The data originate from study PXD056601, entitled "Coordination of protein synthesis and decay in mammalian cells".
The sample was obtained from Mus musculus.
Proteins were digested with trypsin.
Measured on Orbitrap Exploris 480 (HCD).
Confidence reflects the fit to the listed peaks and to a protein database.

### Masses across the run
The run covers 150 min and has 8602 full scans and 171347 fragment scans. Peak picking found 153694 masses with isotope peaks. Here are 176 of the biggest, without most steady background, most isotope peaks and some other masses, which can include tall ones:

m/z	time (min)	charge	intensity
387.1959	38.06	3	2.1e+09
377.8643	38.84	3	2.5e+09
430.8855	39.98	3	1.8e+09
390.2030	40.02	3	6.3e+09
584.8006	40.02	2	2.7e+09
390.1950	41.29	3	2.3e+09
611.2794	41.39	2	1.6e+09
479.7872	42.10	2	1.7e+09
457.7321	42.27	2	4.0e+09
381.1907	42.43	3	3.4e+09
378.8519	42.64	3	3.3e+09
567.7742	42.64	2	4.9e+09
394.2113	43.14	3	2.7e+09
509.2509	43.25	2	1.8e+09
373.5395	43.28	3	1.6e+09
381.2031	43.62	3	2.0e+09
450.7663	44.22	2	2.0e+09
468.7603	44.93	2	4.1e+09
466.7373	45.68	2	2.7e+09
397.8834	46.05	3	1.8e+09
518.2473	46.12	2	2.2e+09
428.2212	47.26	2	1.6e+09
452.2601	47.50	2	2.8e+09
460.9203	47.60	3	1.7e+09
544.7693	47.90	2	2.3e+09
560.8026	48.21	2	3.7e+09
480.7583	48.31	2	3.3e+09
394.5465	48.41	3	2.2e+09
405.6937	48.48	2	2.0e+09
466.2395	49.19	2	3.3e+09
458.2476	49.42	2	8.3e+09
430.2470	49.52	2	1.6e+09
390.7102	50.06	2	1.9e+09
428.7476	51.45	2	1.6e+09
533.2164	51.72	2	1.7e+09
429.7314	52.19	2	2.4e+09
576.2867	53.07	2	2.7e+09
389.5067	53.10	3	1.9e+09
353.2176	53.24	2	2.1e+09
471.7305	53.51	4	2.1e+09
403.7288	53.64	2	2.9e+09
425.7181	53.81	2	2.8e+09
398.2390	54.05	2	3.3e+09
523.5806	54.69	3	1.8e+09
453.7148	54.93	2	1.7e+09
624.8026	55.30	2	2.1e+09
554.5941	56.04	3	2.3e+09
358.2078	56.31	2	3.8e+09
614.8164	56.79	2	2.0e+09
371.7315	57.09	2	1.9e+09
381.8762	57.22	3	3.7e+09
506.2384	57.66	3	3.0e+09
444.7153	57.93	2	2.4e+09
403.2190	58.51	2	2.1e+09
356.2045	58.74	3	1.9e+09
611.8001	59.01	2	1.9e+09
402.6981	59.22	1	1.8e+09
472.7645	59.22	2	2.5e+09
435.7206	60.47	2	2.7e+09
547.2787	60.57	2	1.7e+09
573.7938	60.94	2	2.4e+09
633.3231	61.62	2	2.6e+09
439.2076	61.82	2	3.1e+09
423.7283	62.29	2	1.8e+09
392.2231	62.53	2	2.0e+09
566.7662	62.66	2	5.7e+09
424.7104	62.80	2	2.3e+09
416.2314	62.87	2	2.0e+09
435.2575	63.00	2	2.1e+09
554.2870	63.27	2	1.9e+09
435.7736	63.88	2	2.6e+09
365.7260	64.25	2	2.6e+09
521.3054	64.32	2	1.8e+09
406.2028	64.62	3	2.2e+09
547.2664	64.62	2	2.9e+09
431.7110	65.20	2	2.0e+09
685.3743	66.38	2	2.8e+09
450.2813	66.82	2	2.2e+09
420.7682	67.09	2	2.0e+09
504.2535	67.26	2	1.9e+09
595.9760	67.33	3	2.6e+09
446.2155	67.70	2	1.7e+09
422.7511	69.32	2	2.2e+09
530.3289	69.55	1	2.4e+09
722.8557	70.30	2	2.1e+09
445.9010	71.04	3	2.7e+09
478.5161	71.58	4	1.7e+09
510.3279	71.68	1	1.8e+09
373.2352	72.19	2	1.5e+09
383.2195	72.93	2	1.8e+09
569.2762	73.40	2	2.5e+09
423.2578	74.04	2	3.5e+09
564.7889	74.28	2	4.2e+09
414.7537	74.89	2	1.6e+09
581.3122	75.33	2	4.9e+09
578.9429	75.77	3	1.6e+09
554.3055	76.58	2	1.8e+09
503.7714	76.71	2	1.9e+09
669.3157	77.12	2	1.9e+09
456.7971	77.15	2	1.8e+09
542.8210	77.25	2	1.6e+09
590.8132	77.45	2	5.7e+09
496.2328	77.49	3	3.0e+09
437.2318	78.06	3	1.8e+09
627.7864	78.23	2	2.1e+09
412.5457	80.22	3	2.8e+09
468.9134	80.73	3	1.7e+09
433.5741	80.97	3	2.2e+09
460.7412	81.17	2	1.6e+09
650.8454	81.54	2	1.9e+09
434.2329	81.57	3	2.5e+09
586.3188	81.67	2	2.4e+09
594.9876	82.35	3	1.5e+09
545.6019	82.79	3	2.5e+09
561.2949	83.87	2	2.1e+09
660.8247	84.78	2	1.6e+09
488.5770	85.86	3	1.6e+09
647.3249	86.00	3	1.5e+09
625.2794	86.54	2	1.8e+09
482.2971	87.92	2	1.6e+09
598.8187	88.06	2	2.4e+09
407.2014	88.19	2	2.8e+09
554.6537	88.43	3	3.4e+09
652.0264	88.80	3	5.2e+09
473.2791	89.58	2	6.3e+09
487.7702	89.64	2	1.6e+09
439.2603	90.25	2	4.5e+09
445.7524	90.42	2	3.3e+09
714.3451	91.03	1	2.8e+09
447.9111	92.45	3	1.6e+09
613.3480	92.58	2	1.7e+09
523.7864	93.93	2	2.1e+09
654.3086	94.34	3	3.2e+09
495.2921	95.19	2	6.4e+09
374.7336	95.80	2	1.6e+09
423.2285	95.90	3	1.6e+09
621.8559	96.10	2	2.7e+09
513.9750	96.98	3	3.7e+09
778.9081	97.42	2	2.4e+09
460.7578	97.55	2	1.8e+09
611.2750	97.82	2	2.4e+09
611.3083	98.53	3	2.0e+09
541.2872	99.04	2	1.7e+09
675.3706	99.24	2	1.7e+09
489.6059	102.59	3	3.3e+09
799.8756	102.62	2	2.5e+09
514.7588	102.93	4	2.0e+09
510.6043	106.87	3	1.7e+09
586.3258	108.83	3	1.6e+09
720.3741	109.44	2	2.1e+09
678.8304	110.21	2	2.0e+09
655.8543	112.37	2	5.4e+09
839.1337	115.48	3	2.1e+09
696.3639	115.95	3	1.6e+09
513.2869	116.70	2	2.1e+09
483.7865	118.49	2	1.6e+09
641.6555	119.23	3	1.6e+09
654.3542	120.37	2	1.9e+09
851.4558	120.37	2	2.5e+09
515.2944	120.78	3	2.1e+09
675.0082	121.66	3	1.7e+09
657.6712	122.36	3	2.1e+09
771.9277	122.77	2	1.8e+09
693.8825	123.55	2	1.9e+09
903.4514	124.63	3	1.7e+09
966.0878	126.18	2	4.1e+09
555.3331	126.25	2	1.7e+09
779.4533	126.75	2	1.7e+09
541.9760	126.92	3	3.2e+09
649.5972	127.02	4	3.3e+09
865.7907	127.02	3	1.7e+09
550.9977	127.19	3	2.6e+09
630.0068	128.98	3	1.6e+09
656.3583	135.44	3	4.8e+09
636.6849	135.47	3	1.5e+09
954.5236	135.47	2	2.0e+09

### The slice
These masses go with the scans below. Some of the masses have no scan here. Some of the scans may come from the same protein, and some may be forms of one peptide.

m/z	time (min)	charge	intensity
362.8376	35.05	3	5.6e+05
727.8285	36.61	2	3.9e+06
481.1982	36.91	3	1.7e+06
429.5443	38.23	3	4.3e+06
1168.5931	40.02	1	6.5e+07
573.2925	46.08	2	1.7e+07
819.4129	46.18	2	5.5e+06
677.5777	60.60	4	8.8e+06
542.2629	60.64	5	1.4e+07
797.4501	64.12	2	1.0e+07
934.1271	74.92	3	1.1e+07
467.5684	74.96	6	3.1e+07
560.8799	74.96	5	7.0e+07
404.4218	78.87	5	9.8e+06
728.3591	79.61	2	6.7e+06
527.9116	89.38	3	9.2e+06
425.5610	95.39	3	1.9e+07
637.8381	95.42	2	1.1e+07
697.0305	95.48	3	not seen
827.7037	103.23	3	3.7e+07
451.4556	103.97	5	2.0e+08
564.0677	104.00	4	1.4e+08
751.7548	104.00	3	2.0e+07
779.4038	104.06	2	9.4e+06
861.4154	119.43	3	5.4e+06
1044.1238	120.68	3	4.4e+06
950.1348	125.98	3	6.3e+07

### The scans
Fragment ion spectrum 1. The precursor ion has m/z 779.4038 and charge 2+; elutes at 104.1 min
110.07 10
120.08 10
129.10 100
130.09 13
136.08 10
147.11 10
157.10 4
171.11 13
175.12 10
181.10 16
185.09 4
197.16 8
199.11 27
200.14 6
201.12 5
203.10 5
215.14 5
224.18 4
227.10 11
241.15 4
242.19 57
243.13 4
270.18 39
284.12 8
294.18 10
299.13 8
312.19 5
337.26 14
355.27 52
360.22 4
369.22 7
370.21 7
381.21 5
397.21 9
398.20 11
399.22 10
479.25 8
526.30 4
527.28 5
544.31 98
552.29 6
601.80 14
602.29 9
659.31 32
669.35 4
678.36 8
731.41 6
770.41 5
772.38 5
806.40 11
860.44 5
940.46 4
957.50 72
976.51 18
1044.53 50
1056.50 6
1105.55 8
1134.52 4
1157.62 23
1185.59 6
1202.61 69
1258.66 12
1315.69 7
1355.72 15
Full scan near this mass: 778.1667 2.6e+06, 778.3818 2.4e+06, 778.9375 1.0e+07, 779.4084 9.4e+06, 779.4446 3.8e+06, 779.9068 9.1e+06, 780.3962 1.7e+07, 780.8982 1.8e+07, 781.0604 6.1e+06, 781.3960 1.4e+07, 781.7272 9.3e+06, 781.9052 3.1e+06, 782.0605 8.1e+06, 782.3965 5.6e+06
Assignment: TTPTLSPEELLNSR
Posterior probability: 0.90
Assignments: y1 at 175.12 | b2-H2O at 185.09 | b2 at 203.10 | PTL-H2O internal at 294.18 | PTL internal at 312.19 | PTLS internal at 399.22 | y8++ at 479.25 | y12-H2O++ at 669.35 | y12++ at 678.36 | y6 at 731.41 | p-H2O++ at 770.41 | y7 at 860.44 | y8-NH3 at 940.46 | y8 at 957.50 | y9 at 1044.53 | y10 at 1157.62 | y11 at 1258.66 | y12 at 1355.72
Probable second peptide in the scan: LKIPEGLFDPSNVK, charge 2, m/z 778.94; its peaks: y1 at 147.11 | b2 at 242.19 | b3 at 355.27 | y3 at 360.22 | y5 at 544.31 | y7 at 806.40 | y9 at 976.51 | y10 at 1105.55 | y11 at 1202.61 | y12 at 1315.69

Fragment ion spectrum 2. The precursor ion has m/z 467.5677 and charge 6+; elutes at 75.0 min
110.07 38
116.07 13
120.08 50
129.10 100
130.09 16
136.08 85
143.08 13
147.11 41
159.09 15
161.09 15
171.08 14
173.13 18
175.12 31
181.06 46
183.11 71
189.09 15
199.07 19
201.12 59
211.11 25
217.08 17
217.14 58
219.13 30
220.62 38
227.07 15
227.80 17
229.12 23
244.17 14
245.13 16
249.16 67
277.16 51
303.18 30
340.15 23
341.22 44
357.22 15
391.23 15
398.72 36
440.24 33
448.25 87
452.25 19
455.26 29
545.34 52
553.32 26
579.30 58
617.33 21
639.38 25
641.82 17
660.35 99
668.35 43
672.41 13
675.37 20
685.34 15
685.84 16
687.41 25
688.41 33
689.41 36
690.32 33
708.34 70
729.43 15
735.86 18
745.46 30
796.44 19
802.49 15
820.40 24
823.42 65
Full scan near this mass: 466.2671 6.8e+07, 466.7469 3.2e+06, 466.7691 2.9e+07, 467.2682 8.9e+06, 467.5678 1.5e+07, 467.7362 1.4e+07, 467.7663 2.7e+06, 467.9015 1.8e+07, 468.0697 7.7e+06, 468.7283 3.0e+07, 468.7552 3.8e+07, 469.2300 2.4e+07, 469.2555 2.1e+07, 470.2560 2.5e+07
Assignment: EDESIRPFKVETSDEEIKDLHQR
Posterior probability: 0.90
Assignments: imm H at 110.07 | imm F at 120.08 | y1 at 175.12 | a2 at 217.08 | y3++ at 220.62 | b2-H2O at 227.07 | y4++ at 277.16 | y2 at 303.18 | y6++ at 398.72 | y3 at 440.24 | y7++ at 455.26 | y4 at 553.32 | y10++ at 641.82 | y5 at 668.35 | y11++ at 685.34 | y11++ 13C at 685.84 | y12++ at 735.86 | y6 at 796.44

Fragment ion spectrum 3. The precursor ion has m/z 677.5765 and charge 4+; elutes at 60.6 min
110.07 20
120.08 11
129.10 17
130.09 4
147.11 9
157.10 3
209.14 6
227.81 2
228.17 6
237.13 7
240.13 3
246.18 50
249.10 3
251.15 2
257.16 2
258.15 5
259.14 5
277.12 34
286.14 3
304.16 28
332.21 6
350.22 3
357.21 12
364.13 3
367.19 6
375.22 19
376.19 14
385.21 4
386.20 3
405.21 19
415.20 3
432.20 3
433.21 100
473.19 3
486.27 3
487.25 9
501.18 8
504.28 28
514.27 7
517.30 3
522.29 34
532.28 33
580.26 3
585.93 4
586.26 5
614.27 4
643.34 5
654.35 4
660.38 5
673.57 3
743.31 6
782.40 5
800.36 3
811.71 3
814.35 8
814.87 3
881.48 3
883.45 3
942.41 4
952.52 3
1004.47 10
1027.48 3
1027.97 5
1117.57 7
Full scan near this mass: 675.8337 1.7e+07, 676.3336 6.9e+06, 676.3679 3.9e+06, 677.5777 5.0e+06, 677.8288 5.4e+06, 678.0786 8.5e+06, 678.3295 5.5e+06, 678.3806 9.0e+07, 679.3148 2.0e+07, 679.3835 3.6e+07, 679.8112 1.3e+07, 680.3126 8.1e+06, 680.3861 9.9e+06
Assignment: [-17.0265]-QHDHLEAQKQEYHQAVQHLEQK
Posterior probability: 0.99
Assignments: imm H at 110.07 | y1-H2O at 129.10 | y1-NH3 at 130.09 | y1 at 147.11 | b2 at 249.10 | y2-H2O at 257.16 | y2-NH3 at 258.15 | b3 at 364.13 | y3-H2O at 386.20 | a4 at 473.19 | b4 at 501.18 | y4 at 517.30 | y9-NH3++ at 532.28 | b14+++ at 585.93 | b14+++ 13C at 586.26 | b5 at 614.27 | y5 at 654.35 | b6 at 743.31 | b20+++ at 811.71 | b7 at 814.35 | y7 at 881.48 | y14++ at 883.45 | b8 at 942.41 | y8 at 952.52 | b17++ at 1027.48 | b17++ 13C at 1027.97

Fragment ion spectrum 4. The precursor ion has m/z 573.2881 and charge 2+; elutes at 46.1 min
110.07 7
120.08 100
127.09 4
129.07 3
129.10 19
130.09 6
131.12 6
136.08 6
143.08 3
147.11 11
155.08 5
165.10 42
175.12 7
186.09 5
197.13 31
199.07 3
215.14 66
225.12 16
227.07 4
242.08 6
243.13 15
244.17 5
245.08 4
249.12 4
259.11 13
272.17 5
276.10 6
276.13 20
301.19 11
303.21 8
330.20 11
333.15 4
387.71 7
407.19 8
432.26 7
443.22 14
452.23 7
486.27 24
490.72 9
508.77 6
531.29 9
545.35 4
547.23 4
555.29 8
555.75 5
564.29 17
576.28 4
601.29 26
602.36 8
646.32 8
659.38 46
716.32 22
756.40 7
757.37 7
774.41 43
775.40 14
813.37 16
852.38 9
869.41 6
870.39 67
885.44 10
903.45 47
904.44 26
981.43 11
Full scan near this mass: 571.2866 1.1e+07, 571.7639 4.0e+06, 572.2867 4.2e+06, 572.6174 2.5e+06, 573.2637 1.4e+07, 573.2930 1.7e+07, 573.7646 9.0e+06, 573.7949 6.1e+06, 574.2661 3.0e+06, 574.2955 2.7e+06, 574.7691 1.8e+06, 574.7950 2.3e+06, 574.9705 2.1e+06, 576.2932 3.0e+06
Assignment: ELEDGGLERK
Posterior probability: 0.90
Assignments: y1-H2O at 129.10 | y1-NH3 at 130.09 | y1 at 147.11 | a2 at 215.14 | b2-H2O at 225.12 | b2 at 243.13 | y2 at 303.21 | y6++ at 330.20 | y7++ at 387.71 | y3 at 432.26 | y8-H2O++ at 443.22 | y8++ at 452.23 | y9++ at 508.77 | y4 at 545.35 | p-H2O++ at 564.29 | y5 at 602.36 | y6 at 659.38 | y7-H2O at 756.40 | y7 at 774.41 | y8-H2O at 885.44 | y8 at 903.45

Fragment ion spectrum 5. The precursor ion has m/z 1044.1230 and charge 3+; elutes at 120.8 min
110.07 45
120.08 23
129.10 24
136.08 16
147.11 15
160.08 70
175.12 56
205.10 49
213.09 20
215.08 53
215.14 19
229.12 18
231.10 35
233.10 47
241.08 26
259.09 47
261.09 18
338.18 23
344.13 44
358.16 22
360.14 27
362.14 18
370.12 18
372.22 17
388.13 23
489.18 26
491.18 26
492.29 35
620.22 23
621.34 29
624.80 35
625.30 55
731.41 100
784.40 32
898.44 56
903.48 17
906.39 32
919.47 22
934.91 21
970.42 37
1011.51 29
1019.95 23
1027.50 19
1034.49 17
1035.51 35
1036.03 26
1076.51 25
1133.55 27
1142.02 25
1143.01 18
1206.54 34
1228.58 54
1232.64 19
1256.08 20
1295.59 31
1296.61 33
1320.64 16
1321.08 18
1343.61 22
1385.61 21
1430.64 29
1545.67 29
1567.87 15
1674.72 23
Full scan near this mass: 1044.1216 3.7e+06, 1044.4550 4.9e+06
Assignment: none found

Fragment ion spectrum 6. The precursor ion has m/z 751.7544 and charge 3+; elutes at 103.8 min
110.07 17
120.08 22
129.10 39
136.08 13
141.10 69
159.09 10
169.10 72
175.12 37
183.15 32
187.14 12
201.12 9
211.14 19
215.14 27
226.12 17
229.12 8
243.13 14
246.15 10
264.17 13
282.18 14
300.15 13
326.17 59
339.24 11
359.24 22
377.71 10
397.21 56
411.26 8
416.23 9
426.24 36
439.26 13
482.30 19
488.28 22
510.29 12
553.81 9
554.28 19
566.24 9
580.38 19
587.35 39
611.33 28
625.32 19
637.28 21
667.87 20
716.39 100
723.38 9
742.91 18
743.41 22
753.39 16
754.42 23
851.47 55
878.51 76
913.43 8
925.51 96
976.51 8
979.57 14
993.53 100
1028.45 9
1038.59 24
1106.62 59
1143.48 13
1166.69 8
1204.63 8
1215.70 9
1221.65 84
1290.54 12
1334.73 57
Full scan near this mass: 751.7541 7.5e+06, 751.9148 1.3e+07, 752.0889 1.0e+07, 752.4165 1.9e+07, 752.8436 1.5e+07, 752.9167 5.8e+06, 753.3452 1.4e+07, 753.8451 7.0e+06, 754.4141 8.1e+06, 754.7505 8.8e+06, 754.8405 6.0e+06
Assignment: IEGLDIHFIHVKPPQLPSGR
Posterior probability: 0.90
Assignments: imm H at 110.07 | imm F at 120.08 | y1 at 175.12 | a2 at 215.14 | b2 at 243.13 | b3 at 300.15 | y7++ at 377.71 | y4 at 416.23 | y8++ at 426.24 | y7 at 754.42 | y8 at 851.47 | y9 at 979.57 | y11 at 1215.70
Probable second peptide in the scan: APLDLDKYVEIAR, charge 2, m/z 751.91; its peaks: b2 at 169.10 | y2 at 246.15 | b3 at 282.18 | y3 at 359.24 | b4 at 397.21 | y4 at 488.28 | b5 at 510.29 | y5 at 587.35 | b6 at 625.32 | y7 at 878.51 | y8 at 993.53 | y9 at 1106.62 | y10 at 1221.65 | y11 at 1334.73

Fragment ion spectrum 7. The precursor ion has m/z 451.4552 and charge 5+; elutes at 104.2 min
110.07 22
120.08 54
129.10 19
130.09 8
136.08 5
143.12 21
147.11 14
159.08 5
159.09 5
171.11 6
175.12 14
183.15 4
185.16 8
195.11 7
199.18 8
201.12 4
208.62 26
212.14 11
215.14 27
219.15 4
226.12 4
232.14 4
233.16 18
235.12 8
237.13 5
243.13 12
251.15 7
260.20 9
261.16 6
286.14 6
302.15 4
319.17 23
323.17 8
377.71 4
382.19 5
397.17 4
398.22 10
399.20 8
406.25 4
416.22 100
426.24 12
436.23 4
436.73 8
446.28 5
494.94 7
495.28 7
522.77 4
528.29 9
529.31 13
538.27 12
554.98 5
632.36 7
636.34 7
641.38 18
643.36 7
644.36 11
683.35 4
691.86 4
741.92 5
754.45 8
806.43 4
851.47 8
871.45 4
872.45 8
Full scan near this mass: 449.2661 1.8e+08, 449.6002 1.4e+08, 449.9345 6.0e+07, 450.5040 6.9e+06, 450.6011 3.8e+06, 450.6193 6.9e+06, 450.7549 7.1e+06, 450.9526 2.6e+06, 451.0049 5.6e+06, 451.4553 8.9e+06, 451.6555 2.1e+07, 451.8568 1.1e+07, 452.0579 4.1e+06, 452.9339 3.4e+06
The same neutral mass as scan 6, in a different charge state and at about the same time. Shared peaks include that scan's b2, y1, y4, y7++, y8 and y8++.
Assignment: IEGLDIHFIHVKPPQLPSGR
Posterior probability: 0.90
Assignments: imm H at 110.07 | imm F at 120.08 | GL-CO internal at 143.12 | GL internal at 171.11 | y1 at 175.12 | PP internal at 195.11 | y4++ at 208.62 | a2 at 215.14 | PQ internal at 226.12 | y2 at 232.14 | FI-CO internal at 233.16 | HV internal at 237.13 | b2 at 243.13 | IH internal at 251.15 | FI internal at 261.16 | GLD internal at 286.14 | y3-NH3 at 302.15 | y3 at 319.17 | PPQ internal at 323.17 | y7++ at 377.71 | y4-NH3 at 399.20 | y4 at 416.22 | y8++ at 426.24 | y5 at 529.31 | y8 at 851.47

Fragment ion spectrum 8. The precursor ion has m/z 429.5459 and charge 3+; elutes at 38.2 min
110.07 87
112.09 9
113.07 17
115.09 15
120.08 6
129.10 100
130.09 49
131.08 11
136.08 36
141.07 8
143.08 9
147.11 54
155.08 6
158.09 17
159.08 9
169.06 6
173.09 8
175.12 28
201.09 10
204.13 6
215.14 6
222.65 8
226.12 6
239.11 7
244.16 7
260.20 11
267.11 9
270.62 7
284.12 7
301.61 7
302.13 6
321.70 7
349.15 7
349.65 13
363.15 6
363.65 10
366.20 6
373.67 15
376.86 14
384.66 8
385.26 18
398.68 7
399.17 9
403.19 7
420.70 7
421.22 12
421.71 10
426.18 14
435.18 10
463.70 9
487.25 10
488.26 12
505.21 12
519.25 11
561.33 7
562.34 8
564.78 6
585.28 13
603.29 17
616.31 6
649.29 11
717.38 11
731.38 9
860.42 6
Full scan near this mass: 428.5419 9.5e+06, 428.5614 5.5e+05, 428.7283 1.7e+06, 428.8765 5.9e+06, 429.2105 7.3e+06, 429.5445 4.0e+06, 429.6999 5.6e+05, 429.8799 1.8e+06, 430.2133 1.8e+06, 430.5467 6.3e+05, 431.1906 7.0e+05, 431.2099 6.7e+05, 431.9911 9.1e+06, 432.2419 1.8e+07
Assignment: SATWTYSTELK
Posterior probability: 0.90
Assignments: y1-H2O at 129.10 | y1-NH3 at 130.09 | a2 at 131.08 | imm Y at 136.08 | b2-H2O at 141.07 | y1 at 147.11 | b2 at 159.08 | y2 at 260.20 | y9+++ at 376.86 | y7++ at 421.22 | y9++ at 564.78

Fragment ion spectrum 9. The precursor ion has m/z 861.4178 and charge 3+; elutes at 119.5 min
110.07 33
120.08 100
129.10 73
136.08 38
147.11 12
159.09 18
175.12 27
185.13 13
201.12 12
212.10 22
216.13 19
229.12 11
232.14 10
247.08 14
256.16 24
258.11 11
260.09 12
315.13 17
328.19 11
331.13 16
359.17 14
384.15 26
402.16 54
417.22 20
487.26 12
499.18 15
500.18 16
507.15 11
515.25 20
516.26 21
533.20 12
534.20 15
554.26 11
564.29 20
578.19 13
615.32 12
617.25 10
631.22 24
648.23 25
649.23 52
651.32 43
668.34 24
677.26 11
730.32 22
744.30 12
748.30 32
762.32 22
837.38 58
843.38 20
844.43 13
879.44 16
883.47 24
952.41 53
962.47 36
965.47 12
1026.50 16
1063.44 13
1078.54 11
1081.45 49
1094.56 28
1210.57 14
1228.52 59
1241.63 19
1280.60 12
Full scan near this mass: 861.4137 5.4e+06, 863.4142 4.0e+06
Assignment: SKPPVC[+57.0215]TLPNFLFEDGESFGQGR
Posterior probability: 0.99
Assignments: imm F at 120.08 | y1 at 175.12 | b2 at 216.13 | y2 at 232.14 | PNF internal at 359.17 | y4 at 417.22 | y5 at 564.29 | y6 at 651.32 | PPVC[+57.0215]TL internal at 668.34 | y8 at 837.38 | b8 at 883.47 | y9 at 952.41 | y10-H2O at 1063.44 | y10 at 1081.45 | b10 at 1094.56 | y11 at 1228.52 | b11 at 1241.63

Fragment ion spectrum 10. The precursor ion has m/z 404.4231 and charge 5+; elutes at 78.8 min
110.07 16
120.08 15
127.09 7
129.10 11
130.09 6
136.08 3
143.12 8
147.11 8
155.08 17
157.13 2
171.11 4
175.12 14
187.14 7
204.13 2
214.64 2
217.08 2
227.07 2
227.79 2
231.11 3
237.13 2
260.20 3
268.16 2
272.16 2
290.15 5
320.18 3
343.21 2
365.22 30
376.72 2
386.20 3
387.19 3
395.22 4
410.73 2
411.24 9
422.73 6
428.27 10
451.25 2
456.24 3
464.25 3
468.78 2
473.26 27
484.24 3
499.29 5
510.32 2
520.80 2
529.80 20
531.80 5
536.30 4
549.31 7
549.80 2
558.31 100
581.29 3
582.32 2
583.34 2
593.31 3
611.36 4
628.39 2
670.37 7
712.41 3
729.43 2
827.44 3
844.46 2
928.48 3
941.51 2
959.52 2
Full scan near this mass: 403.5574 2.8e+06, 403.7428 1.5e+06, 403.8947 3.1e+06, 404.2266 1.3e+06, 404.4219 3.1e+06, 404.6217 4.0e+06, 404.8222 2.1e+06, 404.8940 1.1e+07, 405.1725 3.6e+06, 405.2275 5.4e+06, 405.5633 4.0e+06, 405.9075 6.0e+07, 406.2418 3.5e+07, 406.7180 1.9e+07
Assignment: AKLDALQDTGMNHHLLLK
Posterior probability: 0.90
Assignments: imm H at 110.07 | y1-H2O at 129.10 | y1-NH3 at 130.09 | y1 at 147.11 | y3++ at 187.14 | y2 at 260.20 | b5 at 499.29 | y9++ at 531.80 | y10++ at 582.32

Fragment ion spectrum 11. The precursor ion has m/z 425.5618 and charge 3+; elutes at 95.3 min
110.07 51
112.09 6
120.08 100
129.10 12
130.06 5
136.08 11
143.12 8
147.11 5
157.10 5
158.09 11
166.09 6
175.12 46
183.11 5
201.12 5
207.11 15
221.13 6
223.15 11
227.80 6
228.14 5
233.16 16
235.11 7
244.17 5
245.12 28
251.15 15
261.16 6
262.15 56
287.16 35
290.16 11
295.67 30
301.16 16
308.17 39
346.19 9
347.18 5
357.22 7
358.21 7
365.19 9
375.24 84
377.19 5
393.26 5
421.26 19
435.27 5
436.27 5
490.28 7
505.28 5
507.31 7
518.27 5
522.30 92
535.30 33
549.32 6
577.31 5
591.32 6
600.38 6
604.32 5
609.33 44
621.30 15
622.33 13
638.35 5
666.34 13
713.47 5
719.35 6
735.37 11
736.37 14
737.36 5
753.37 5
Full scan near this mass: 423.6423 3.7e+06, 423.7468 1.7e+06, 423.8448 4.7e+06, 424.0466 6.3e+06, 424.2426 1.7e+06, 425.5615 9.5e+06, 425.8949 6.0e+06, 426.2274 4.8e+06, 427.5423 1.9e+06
Assignment: GLHLNMSFISR
Posterior probability: 0.99
Assignments: imm H at 110.07 | imm R-NH3 at 112.09 | imm F at 120.08 | a2 at 143.12 | y1-NH3 at 158.09 | y1 at 175.12 | IS-H2O internal at 183.11 | IS internal at 201.12 | SF-CO internal at 207.11 | LH-CO internal at 223.15 | LN internal at 228.14 | FI-CO internal at 233.16 | SF internal at 235.11 | y2-NH3 at 245.12 | LH internal at 251.15 | FI internal at 261.16 | y2 at 262.15 | b3-H2O at 290.16 | b3 at 308.17 | y3-H2O at 357.22 | y3-NH3 at 358.21 | HLN internal at 365.19 | y3 at 375.24 | b7++ at 377.19 | a4 at 393.26 | b4 at 421.26 | y4-NH3 at 505.28 | a5 at 507.31 | b5-NH3 at 518.27 | y4 at 522.30 | b5 at 535.30 | y5-H2O at 591.32 | y5 at 609.33 | a6 at 638.35 | b6 at 666.34 | b7 at 753.37

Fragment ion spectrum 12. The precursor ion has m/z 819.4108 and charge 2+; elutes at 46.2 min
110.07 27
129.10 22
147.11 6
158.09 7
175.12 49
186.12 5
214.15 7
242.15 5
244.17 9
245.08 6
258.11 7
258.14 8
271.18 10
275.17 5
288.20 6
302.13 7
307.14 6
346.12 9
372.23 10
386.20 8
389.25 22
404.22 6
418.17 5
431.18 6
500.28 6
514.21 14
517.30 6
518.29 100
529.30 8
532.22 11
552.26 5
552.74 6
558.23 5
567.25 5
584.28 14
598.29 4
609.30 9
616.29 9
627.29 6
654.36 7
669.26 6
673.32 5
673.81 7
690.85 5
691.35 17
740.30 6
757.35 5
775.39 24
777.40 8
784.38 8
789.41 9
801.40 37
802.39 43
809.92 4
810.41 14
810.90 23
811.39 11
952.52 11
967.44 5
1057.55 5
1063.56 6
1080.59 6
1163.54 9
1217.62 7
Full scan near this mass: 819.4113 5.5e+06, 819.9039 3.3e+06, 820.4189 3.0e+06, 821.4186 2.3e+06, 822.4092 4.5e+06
Relative to scan 3, the neutral mass is about 1069.47 Da lighter. The peaks in common include scan 3's y1, y4, y5 and y8.
Assignment: QEYHQAVQHLEQK
Posterior probability: 0.90
Assignments: imm H at 110.07 | y1-H2O at 129.10 | y1 at 147.11 | b2 at 258.11 | y2-NH3 at 258.14 | y2 at 275.17 | y3-H2O at 386.20 | y3 at 404.22 | y4 at 517.30 | b9-H2O++ at 552.26 | b9-NH3++ at 552.74 | b4 at 558.23 | b10-NH3++ at 609.30 | y5 at 654.36 | b5-NH3 at 669.26 | b11-H2O++ at 673.32 | b11-NH3++ at 673.81 | y11++ at 690.85 | b6-NH3 at 740.30 | p-H2O++ at 810.41 | p-NH3++ at 810.90 | y8 at 952.52 | b8-NH3 at 967.44 | y9-NH3 at 1063.56 | y9 at 1080.59 | y10 at 1217.62

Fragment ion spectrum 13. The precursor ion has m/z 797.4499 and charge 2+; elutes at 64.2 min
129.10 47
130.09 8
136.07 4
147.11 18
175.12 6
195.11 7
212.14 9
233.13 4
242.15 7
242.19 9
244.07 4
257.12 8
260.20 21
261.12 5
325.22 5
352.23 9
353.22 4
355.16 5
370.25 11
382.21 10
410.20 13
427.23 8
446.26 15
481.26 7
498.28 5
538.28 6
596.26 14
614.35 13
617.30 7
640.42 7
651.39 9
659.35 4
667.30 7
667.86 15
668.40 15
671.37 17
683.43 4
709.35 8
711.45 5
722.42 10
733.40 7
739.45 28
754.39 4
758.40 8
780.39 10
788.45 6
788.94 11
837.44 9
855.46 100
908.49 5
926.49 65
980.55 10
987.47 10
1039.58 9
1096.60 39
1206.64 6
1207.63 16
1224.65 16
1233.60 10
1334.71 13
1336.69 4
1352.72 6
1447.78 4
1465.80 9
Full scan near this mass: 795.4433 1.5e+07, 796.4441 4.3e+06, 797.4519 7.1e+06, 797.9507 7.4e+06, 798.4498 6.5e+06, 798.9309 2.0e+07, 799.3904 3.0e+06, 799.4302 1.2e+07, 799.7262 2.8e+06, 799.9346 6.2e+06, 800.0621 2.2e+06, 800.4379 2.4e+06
Assignment: KLQQGIAPSGPAGELK
Posterior probability: 0.99
Assignments: y1-H2O at 129.10 | y1-NH3 at 130.09 | y1 at 147.11 | LQ internal at 242.15 | b2 at 242.19 | QQ internal at 257.12 | y2 at 260.20 | b3-H2O at 352.23 | PAGE internal at 355.16 | PSGPA internal at 410.20 | LQQG internal at 427.23 | y4 at 446.26 | y6 at 614.35 | a6 at 640.42 | b6-NH3 at 651.39 | b14++ at 667.86 | b6 at 668.40 | y7 at 671.37 | a7 at 711.45 | b7-NH3 at 722.42 | y15++ at 733.40 | b7 at 739.45 | y8 at 758.40 | p-H2O++ at 788.45 | p-NH3++ at 788.94 | y9-H2O at 837.44 | y9 at 855.46 | y10 at 926.49 | b10 at 980.55 | y11 at 1039.58 | y12 at 1096.60 | y13-H2O at 1206.64 | y13-NH3 at 1207.63 | y13 at 1224.65 | b14 at 1334.71 | y14 at 1352.72 | b15 at 1447.78 | y15 at 1465.80

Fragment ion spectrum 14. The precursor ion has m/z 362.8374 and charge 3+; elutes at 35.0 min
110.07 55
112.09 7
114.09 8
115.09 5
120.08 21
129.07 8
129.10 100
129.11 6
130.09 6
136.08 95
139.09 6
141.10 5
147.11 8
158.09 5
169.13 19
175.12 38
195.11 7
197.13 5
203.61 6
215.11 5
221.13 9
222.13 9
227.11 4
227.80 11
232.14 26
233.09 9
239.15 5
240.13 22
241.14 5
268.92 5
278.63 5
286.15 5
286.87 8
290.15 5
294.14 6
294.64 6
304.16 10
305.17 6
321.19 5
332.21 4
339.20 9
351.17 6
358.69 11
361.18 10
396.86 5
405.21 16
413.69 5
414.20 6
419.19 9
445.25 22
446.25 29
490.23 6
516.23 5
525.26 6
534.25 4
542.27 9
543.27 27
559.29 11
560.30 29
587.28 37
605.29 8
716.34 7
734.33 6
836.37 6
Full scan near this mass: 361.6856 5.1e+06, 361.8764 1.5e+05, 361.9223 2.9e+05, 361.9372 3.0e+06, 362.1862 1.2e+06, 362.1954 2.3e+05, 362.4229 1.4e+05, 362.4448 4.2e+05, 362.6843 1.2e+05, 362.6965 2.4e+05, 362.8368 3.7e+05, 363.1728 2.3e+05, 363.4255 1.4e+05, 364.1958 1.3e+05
Assignment: M[+15.9949]IVGNHEDR
Posterior probability: 0.90
Assignments: imm H at 110.07 | imm R-NH3 at 112.09 | imm R at 129.11 | y1-NH3 at 158.09 | y1 at 175.12 | b2-CH4SO at 197.13 | y4++ at 278.63 | y2 at 290.15 | y7++ at 413.69 | y3 at 419.19

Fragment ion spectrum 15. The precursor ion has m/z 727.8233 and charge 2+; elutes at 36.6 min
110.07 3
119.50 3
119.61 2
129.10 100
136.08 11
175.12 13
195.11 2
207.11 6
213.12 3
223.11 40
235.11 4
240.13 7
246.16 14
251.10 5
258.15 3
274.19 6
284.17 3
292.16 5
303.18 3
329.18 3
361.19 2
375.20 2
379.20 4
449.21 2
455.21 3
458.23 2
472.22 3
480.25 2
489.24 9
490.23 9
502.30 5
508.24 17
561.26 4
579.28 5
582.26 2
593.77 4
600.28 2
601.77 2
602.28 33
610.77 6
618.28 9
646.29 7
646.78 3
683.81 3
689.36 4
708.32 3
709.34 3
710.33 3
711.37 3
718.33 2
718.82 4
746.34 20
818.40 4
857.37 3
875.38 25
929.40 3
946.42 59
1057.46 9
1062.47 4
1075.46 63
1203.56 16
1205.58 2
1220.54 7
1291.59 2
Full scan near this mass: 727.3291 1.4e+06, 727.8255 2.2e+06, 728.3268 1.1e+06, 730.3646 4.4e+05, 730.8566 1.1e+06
Assignment: YAGTDEEKEEQR
Posterior probability: 0.90
Assignments: imm Y at 136.08 | y1 at 175.12 | a2 at 207.11 | b2 at 235.11 | y2 at 303.18 | y4 at 561.26 | y9++ at 582.26 | y10-H2O++ at 601.77 | y10++ at 610.77 | y11++ at 646.29 | y5 at 689.36 | p-H2O++ at 718.82 | y6 at 818.40 | y8 at 1062.47 | y10 at 1220.54 | y11 at 1291.59
Probable second peptide in the scan: SYKEAEQENEAR, charge 2, m/z 727.33; its peaks: y2 at 246.16 | b2 at 251.10 | y3 at 375.20 | b3 at 379.20 | y4 at 489.24 | b4 at 508.24 | b5 at 579.28 | y5 at 618.28 | b6 at 708.32 | y6 at 746.34 | y7 at 875.38 | y8 at 946.42 | y9 at 1075.46 | y10 at 1203.56

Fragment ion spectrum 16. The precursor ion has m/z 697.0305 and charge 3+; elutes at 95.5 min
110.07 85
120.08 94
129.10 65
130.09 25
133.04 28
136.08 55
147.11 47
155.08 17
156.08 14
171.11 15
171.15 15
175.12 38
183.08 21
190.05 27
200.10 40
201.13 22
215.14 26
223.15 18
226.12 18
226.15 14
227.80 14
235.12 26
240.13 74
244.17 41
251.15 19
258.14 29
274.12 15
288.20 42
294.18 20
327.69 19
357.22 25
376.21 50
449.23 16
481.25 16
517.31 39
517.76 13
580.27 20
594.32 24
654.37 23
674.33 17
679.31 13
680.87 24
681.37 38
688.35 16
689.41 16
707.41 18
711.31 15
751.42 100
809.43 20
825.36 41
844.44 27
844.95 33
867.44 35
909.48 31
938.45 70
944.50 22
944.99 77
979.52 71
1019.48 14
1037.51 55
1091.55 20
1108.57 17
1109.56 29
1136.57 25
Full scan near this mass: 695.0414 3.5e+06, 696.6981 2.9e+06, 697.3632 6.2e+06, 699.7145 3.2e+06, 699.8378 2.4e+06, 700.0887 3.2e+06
Assignment: EITHLLC[+57.0215]IEPMPHSAIAR via the M+1 peak
Posterior probability: 0.99
Assignments: imm H at 110.07 | imm C(cam) at 133.04 | y1 at 175.12 | a2 at 215.14 | y6++ at 327.69 | y7++ at 376.21 | b4 at 481.25 | y5 at 517.31 | b5 at 594.32 | y6 at 654.37 | b6 at 707.41 | y7 at 751.42 | b7 at 867.44 | y9 at 979.52 | b9-H2O at 1091.55 | b9 at 1109.56

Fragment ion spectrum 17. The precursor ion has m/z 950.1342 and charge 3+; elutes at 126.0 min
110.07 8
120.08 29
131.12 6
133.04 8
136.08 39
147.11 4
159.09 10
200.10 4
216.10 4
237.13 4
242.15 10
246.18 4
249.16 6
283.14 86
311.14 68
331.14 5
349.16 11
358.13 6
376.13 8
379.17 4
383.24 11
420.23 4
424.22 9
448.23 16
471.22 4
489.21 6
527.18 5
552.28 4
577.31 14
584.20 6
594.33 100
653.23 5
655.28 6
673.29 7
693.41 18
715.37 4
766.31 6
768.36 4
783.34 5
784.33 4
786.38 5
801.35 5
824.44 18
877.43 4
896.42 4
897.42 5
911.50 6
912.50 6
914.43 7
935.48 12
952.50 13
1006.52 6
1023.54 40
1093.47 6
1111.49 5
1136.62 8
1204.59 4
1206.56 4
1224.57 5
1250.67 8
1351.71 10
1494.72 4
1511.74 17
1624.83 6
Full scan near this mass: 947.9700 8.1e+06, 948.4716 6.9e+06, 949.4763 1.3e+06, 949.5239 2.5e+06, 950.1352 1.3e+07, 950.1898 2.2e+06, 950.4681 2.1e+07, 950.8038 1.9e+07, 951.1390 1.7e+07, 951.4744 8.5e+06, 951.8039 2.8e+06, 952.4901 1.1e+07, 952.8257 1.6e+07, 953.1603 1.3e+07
Assignment: FYIQGGDWGSLIC[+57.0215]TNIAQMVPNHVK
Posterior probability: 0.99
Assignments: imm H at 110.07 | imm F at 120.08 | imm C(cam) at 133.04 | imm Y at 136.08 | y1 at 147.11 | imm W at 159.09 | AQ internal at 200.10 | TN internal at 216.10 | HV internal at 237.13 | IQ internal at 242.15 | y2 at 246.18 | a2 at 283.14 | b2 at 311.14 | AQM internal at 331.14 | PNH internal at 349.16 | C[+57.0215]TN internal at 376.13 | y3 at 383.24 | b3 at 424.22 | VPNH internal at 448.23 | IC[+57.0215]TN internal at 489.21 | b4 at 552.28 | y5-NH3 at 577.31 | y5 at 594.33 | y6 at 693.41 | y7 at 824.44 | y8-NH3 at 935.48 | y8 at 952.50 | y9-NH3 at 1006.52 | y9 at 1023.54 | b10-H2O at 1093.47 | b10 at 1111.49 | y10 at 1136.62 | y22-NH3++ at 1204.59 | b11-H2O at 1206.56 | b11 at 1224.57 | y11 at 1250.67 | y12 at 1351.71 | y13-NH3 at 1494.72 | y13 at 1511.74 | y14 at 1624.83

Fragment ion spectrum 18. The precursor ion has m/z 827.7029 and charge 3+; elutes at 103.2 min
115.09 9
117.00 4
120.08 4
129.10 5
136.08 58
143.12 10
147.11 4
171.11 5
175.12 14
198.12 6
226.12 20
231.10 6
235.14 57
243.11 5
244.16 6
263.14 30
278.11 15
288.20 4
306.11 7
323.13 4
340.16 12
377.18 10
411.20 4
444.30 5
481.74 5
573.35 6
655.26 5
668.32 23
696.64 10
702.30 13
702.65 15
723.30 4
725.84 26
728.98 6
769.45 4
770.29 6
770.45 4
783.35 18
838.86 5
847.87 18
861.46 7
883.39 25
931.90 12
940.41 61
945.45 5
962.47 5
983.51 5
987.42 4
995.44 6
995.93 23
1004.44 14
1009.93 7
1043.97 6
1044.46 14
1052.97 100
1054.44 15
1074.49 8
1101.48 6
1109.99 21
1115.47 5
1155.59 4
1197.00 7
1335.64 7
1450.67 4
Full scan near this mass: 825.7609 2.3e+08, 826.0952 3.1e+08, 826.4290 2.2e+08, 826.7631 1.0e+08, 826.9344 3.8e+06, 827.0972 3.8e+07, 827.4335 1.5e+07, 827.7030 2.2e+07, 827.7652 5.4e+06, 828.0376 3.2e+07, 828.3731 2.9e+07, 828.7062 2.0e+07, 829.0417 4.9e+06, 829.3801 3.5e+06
Assignment: VYNPQNAEDDMIEMEEERLR
Posterior probability: 0.99
Assignments: imm Y at 136.08 | y1 at 175.12 | PQ-CO internal at 198.12 | PQ internal at 226.12 | a2 at 235.14 | QN internal at 243.11 | b2 at 263.14 | YN internal at 278.11 | y2 at 288.20 | NPQ internal at 340.16 | b3 at 377.18 | PQNA internal at 411.20 | y3 at 444.30 | y7++ at 481.74 | y4 at 573.35 | PQNAED internal at 655.26 | y10++ at 668.32 | y11++ at 725.84 | y12++ at 783.35 | y13-H2O++ at 838.86 | y13++ at 847.87 | y14++ at 883.39 | y15-NH3++ at 931.90 | y15++ at 940.41 | y7-NH3 at 945.45 | y7 at 962.47 | y16-H2O++ at 995.44 | y16-NH3++ at 995.93 | y16++ at 1004.44 | y17-NH3++ at 1044.46 | y17++ at 1052.97 | y8-NH3 at 1074.49 | y18-NH3++ at 1101.48 | y18++ at 1109.99 | y10 at 1335.64 | y11 at 1450.67

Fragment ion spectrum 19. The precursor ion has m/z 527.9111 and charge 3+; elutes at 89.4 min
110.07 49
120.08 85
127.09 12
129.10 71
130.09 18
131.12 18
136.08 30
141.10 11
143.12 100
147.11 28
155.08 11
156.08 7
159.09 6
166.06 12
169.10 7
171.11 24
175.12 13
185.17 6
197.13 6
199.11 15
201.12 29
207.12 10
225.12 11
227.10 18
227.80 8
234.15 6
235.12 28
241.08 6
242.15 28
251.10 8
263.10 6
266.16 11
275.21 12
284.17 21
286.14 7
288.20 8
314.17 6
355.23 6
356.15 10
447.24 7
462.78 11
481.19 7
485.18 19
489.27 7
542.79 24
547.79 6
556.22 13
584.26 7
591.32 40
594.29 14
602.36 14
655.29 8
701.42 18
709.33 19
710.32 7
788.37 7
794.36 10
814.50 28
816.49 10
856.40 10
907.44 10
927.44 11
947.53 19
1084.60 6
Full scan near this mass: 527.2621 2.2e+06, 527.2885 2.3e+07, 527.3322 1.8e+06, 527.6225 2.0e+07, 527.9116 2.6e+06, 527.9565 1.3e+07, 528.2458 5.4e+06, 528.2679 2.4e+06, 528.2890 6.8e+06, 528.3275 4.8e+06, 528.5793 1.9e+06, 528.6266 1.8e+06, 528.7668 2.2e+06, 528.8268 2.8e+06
Assignment: APEEEVAFDFYHK
Posterior probability: 0.99
Assignments: imm H at 110.07 | imm F at 120.08 | y1-H2O at 129.10 | y1-NH3 at 130.09 | imm Y at 136.08 | a2 at 141.10 | y1 at 147.11 | b2 at 169.10 | y2-H2O at 266.16 | y2 at 284.17 | PEE internal at 356.15 | y3 at 447.24 | PEEE internal at 485.18 | b5 at 556.22 | PEEEV internal at 584.26 | y4 at 594.29 | b6 at 655.29 | y5 at 709.33 | y6 at 856.40 | y7 at 927.44

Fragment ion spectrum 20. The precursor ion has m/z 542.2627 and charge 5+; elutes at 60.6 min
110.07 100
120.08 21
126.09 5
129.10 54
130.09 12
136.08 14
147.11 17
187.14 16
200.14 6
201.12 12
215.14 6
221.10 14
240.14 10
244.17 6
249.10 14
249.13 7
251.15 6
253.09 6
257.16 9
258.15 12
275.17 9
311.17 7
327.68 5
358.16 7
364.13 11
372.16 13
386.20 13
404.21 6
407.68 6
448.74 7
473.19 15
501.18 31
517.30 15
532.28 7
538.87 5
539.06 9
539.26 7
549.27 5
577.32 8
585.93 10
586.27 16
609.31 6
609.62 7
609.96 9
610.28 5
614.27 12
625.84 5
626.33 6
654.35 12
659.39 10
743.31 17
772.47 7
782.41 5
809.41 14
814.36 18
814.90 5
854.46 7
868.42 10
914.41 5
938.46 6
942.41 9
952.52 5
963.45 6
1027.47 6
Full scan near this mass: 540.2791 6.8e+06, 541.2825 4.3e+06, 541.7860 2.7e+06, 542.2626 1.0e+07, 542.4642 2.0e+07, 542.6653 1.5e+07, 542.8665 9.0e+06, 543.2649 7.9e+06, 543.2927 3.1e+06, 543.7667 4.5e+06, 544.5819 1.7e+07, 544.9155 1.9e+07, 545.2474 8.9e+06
The same neutral mass as scan 3, at another charge and at about the same time. Recurring here: that scan's b7, b8, b14+++, b17++, y1, y4, y5 and y8.
Assignment: [-17.0265]-QHDHLEAQKQEYHQAVQHLEQK
Posterior probability: 0.99
Assignments: imm H at 110.07 | y1-H2O at 129.10 | y1-NH3 at 130.09 | imm Y at 136.08 | y1 at 147.11 | a2 at 221.10 | b2 at 249.10 | HL internal at 251.15 | HD internal at 253.09 | y2-H2O at 257.16 | y2-NH3 at 258.15 | y2 at 275.17 | y5++ at 327.68 | b3 at 364.13 | b6++ at 372.16 | y3-H2O at 386.20 | y3 at 404.21 | b7++ at 407.68 | a4 at 473.19 | b4 at 501.18 | y4 at 517.30 | y9-NH3++ at 532.28 | b14+++ at 585.93 | a5 at 586.27 | b5 at 614.27 | y5 at 654.35 | b6 at 743.31 | y6 at 782.41 | b7 at 814.36 | a8 at 914.41 | b8 at 942.41 | y8 at 952.52 | b16++ at 963.45 | b17++ at 1027.47

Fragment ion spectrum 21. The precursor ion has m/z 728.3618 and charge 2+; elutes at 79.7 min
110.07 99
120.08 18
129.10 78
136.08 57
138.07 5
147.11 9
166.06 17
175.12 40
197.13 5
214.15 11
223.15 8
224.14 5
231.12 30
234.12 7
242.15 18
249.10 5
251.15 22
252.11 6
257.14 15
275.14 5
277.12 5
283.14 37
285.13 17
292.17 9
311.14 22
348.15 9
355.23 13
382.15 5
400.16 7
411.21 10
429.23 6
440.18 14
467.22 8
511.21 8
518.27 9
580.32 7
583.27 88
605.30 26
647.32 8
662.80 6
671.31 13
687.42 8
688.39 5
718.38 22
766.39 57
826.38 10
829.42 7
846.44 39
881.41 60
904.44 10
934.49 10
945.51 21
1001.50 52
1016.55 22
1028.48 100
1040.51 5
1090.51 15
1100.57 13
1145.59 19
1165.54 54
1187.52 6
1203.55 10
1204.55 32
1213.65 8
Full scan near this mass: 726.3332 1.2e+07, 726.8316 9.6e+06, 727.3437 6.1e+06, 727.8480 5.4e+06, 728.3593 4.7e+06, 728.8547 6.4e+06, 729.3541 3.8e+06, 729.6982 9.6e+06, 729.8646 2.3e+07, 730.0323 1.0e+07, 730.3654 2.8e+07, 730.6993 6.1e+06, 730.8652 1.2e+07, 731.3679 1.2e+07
Assignment: YFEAVQLSSQQR
Posterior probability: 0.99
Assignments: imm F at 120.08 | imm Y at 136.08 | y1 at 175.12 | a2 at 283.14 | b2 at 311.14 | FEA internal at 348.15 | b3 at 440.18 | b4 at 511.21 | y4 at 518.27 | y5 at 605.30 | y6 at 718.38 | y7-NH3 at 829.42 | y7 at 846.44 | y8 at 945.51 | y9 at 1016.55 | y10 at 1145.59
Probable second peptide in the scan: YKHFDWLYER, charge 2, m/z 728.85; its peaks: b2 at 292.17 | y3 at 467.22 | y5 at 766.39 | y6 at 881.41 | y7 at 1028.48 | y8 at 1165.54

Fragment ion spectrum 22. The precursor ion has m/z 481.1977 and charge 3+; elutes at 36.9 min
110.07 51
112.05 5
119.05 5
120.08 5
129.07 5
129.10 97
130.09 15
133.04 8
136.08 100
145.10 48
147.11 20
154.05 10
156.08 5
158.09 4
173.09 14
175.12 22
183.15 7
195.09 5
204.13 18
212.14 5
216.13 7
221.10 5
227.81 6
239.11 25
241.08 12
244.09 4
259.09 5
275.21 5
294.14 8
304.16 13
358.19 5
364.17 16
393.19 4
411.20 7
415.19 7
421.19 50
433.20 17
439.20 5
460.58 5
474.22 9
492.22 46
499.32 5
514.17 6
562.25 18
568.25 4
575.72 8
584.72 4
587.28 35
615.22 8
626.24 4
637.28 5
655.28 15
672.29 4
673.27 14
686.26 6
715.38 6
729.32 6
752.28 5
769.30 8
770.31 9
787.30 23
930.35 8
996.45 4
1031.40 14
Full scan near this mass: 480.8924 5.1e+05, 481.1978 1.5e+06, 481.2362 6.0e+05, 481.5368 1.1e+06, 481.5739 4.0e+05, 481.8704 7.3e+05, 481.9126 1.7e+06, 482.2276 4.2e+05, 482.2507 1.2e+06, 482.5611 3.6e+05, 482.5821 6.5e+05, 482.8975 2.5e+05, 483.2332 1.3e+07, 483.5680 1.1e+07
Assignment: TATHTC[+57.0215]DYAGC[+57.0215]GK
Posterior probability: 0.99
Assignments: imm H at 110.07 | AG internal at 129.07 | y1-H2O at 129.10 | y1-NH3 at 130.09 | imm C(cam) at 133.04 | imm Y at 136.08 | a2 at 145.10 | y1 at 147.11 | b2 at 173.09 | y2 at 204.13 | TH-H2O internal at 221.10 | TH internal at 239.11 | y3 at 364.17 | b4-H2O at 393.19 | b4 at 411.20 | y4 at 421.19 | y5 at 492.22 | HTC[+57.0215]D internal at 514.17 | y10-H2O++ at 575.72 | y11-H2O++ at 626.24 | y6 at 655.28 | b7-H2O at 769.30 | y7 at 770.31 | b7 at 787.30 | y8 at 930.35 | y9 at 1031.40

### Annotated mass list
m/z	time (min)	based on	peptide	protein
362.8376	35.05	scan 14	M[+15.9949]IVGNHEDR	Gpat4
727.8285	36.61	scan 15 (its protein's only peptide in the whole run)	YAGTDEEKEEQR	Tatdn3 (rests on one peptide)
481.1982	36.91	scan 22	TATHTC[+57.0215]DYAGC[+57.0215]GK	Klf4
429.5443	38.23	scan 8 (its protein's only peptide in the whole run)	SATWTYSTELK	Tp63 (rests on one peptide)
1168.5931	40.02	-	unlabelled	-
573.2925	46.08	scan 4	ELEDGGLERK	Ephx1
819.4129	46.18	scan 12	QEYHQAVQHLEQK	Nucb2
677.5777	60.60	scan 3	[-17.0265]-QHDHLEAQKQEYHQAVQHLEQK	Nucb2
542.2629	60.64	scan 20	[-17.0265]-QHDHLEAQKQEYHQAVQHLEQK	Nucb2
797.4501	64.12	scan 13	KLQQGIAPSGPAGELK	Nucb2
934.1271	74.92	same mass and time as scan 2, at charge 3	EDESIRPFKVETSDEEIKDLHQR	Ephx1
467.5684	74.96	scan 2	EDESIRPFKVETSDEEIKDLHQR	Ephx1
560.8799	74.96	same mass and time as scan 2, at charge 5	EDESIRPFKVETSDEEIKDLHQR	Ephx1
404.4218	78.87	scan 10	AKLDALQDTGMNHHLLLK	Nucb2
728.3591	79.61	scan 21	YFEAVQLSSQQR	Ubr1
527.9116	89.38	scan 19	APEEEVAFDFYHK	Ubr1
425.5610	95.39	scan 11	GLHLNMSFISR	Ephx1
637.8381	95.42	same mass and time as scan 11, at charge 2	GLHLNMSFISR	Ephx1
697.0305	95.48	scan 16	EITHLLC[+57.0215]IEPMPHSAIAR via the M+1 peak	Ubr1
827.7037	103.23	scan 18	VYNPQNAEDDMIEMEEERLR	Nucb2
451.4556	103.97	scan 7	IEGLDIHFIHVKPPQLPSGR	Ephx1
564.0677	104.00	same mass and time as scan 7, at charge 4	IEGLDIHFIHVKPPQLPSGR	Ephx1
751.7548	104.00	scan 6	IEGLDIHFIHVKPPQLPSGR	Ephx1
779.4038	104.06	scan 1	TTPTLSPEELLNSR	Klf4
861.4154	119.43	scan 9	SKPPVC[+57.0215]TLPNFLFEDGESFGQGR	Tbck
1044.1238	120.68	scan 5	unlabelled	-
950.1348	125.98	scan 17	FYIQGGDWGSLIC[+57.0215]TNIAQMVPNHVK	Ephx1

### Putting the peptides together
- Scans 1 and 22: 2 peptides of Krueppel-like factor 4 (Klf4, Q60793). These scans cover residues 319-332 and 397-409 of its 483 residues.
- Scans 2, 4, 6, 7, 11 and 17: 5 peptides of Epoxide hydrolase 1 (Ephx1, Q9D379). These scans cover residues 44-66, 120-139, 220-255 and 339-348 of its 455 residues.
- Scans 3, 10, 12, 13, 18 and 20: 5 peptides of Nucleobindin-2 (Nucb2, P81117). These scans cover residues 120-137, 277-296 and 378-415 of its 420 residues.
- Scans 16, 19 and 21: 3 peptides of E3 ubiquitin-protein ligase UBR1 (Ubr1, O70481). These scans cover residues 771-788, 932-944 and 1174-1185 of its 1757 residues.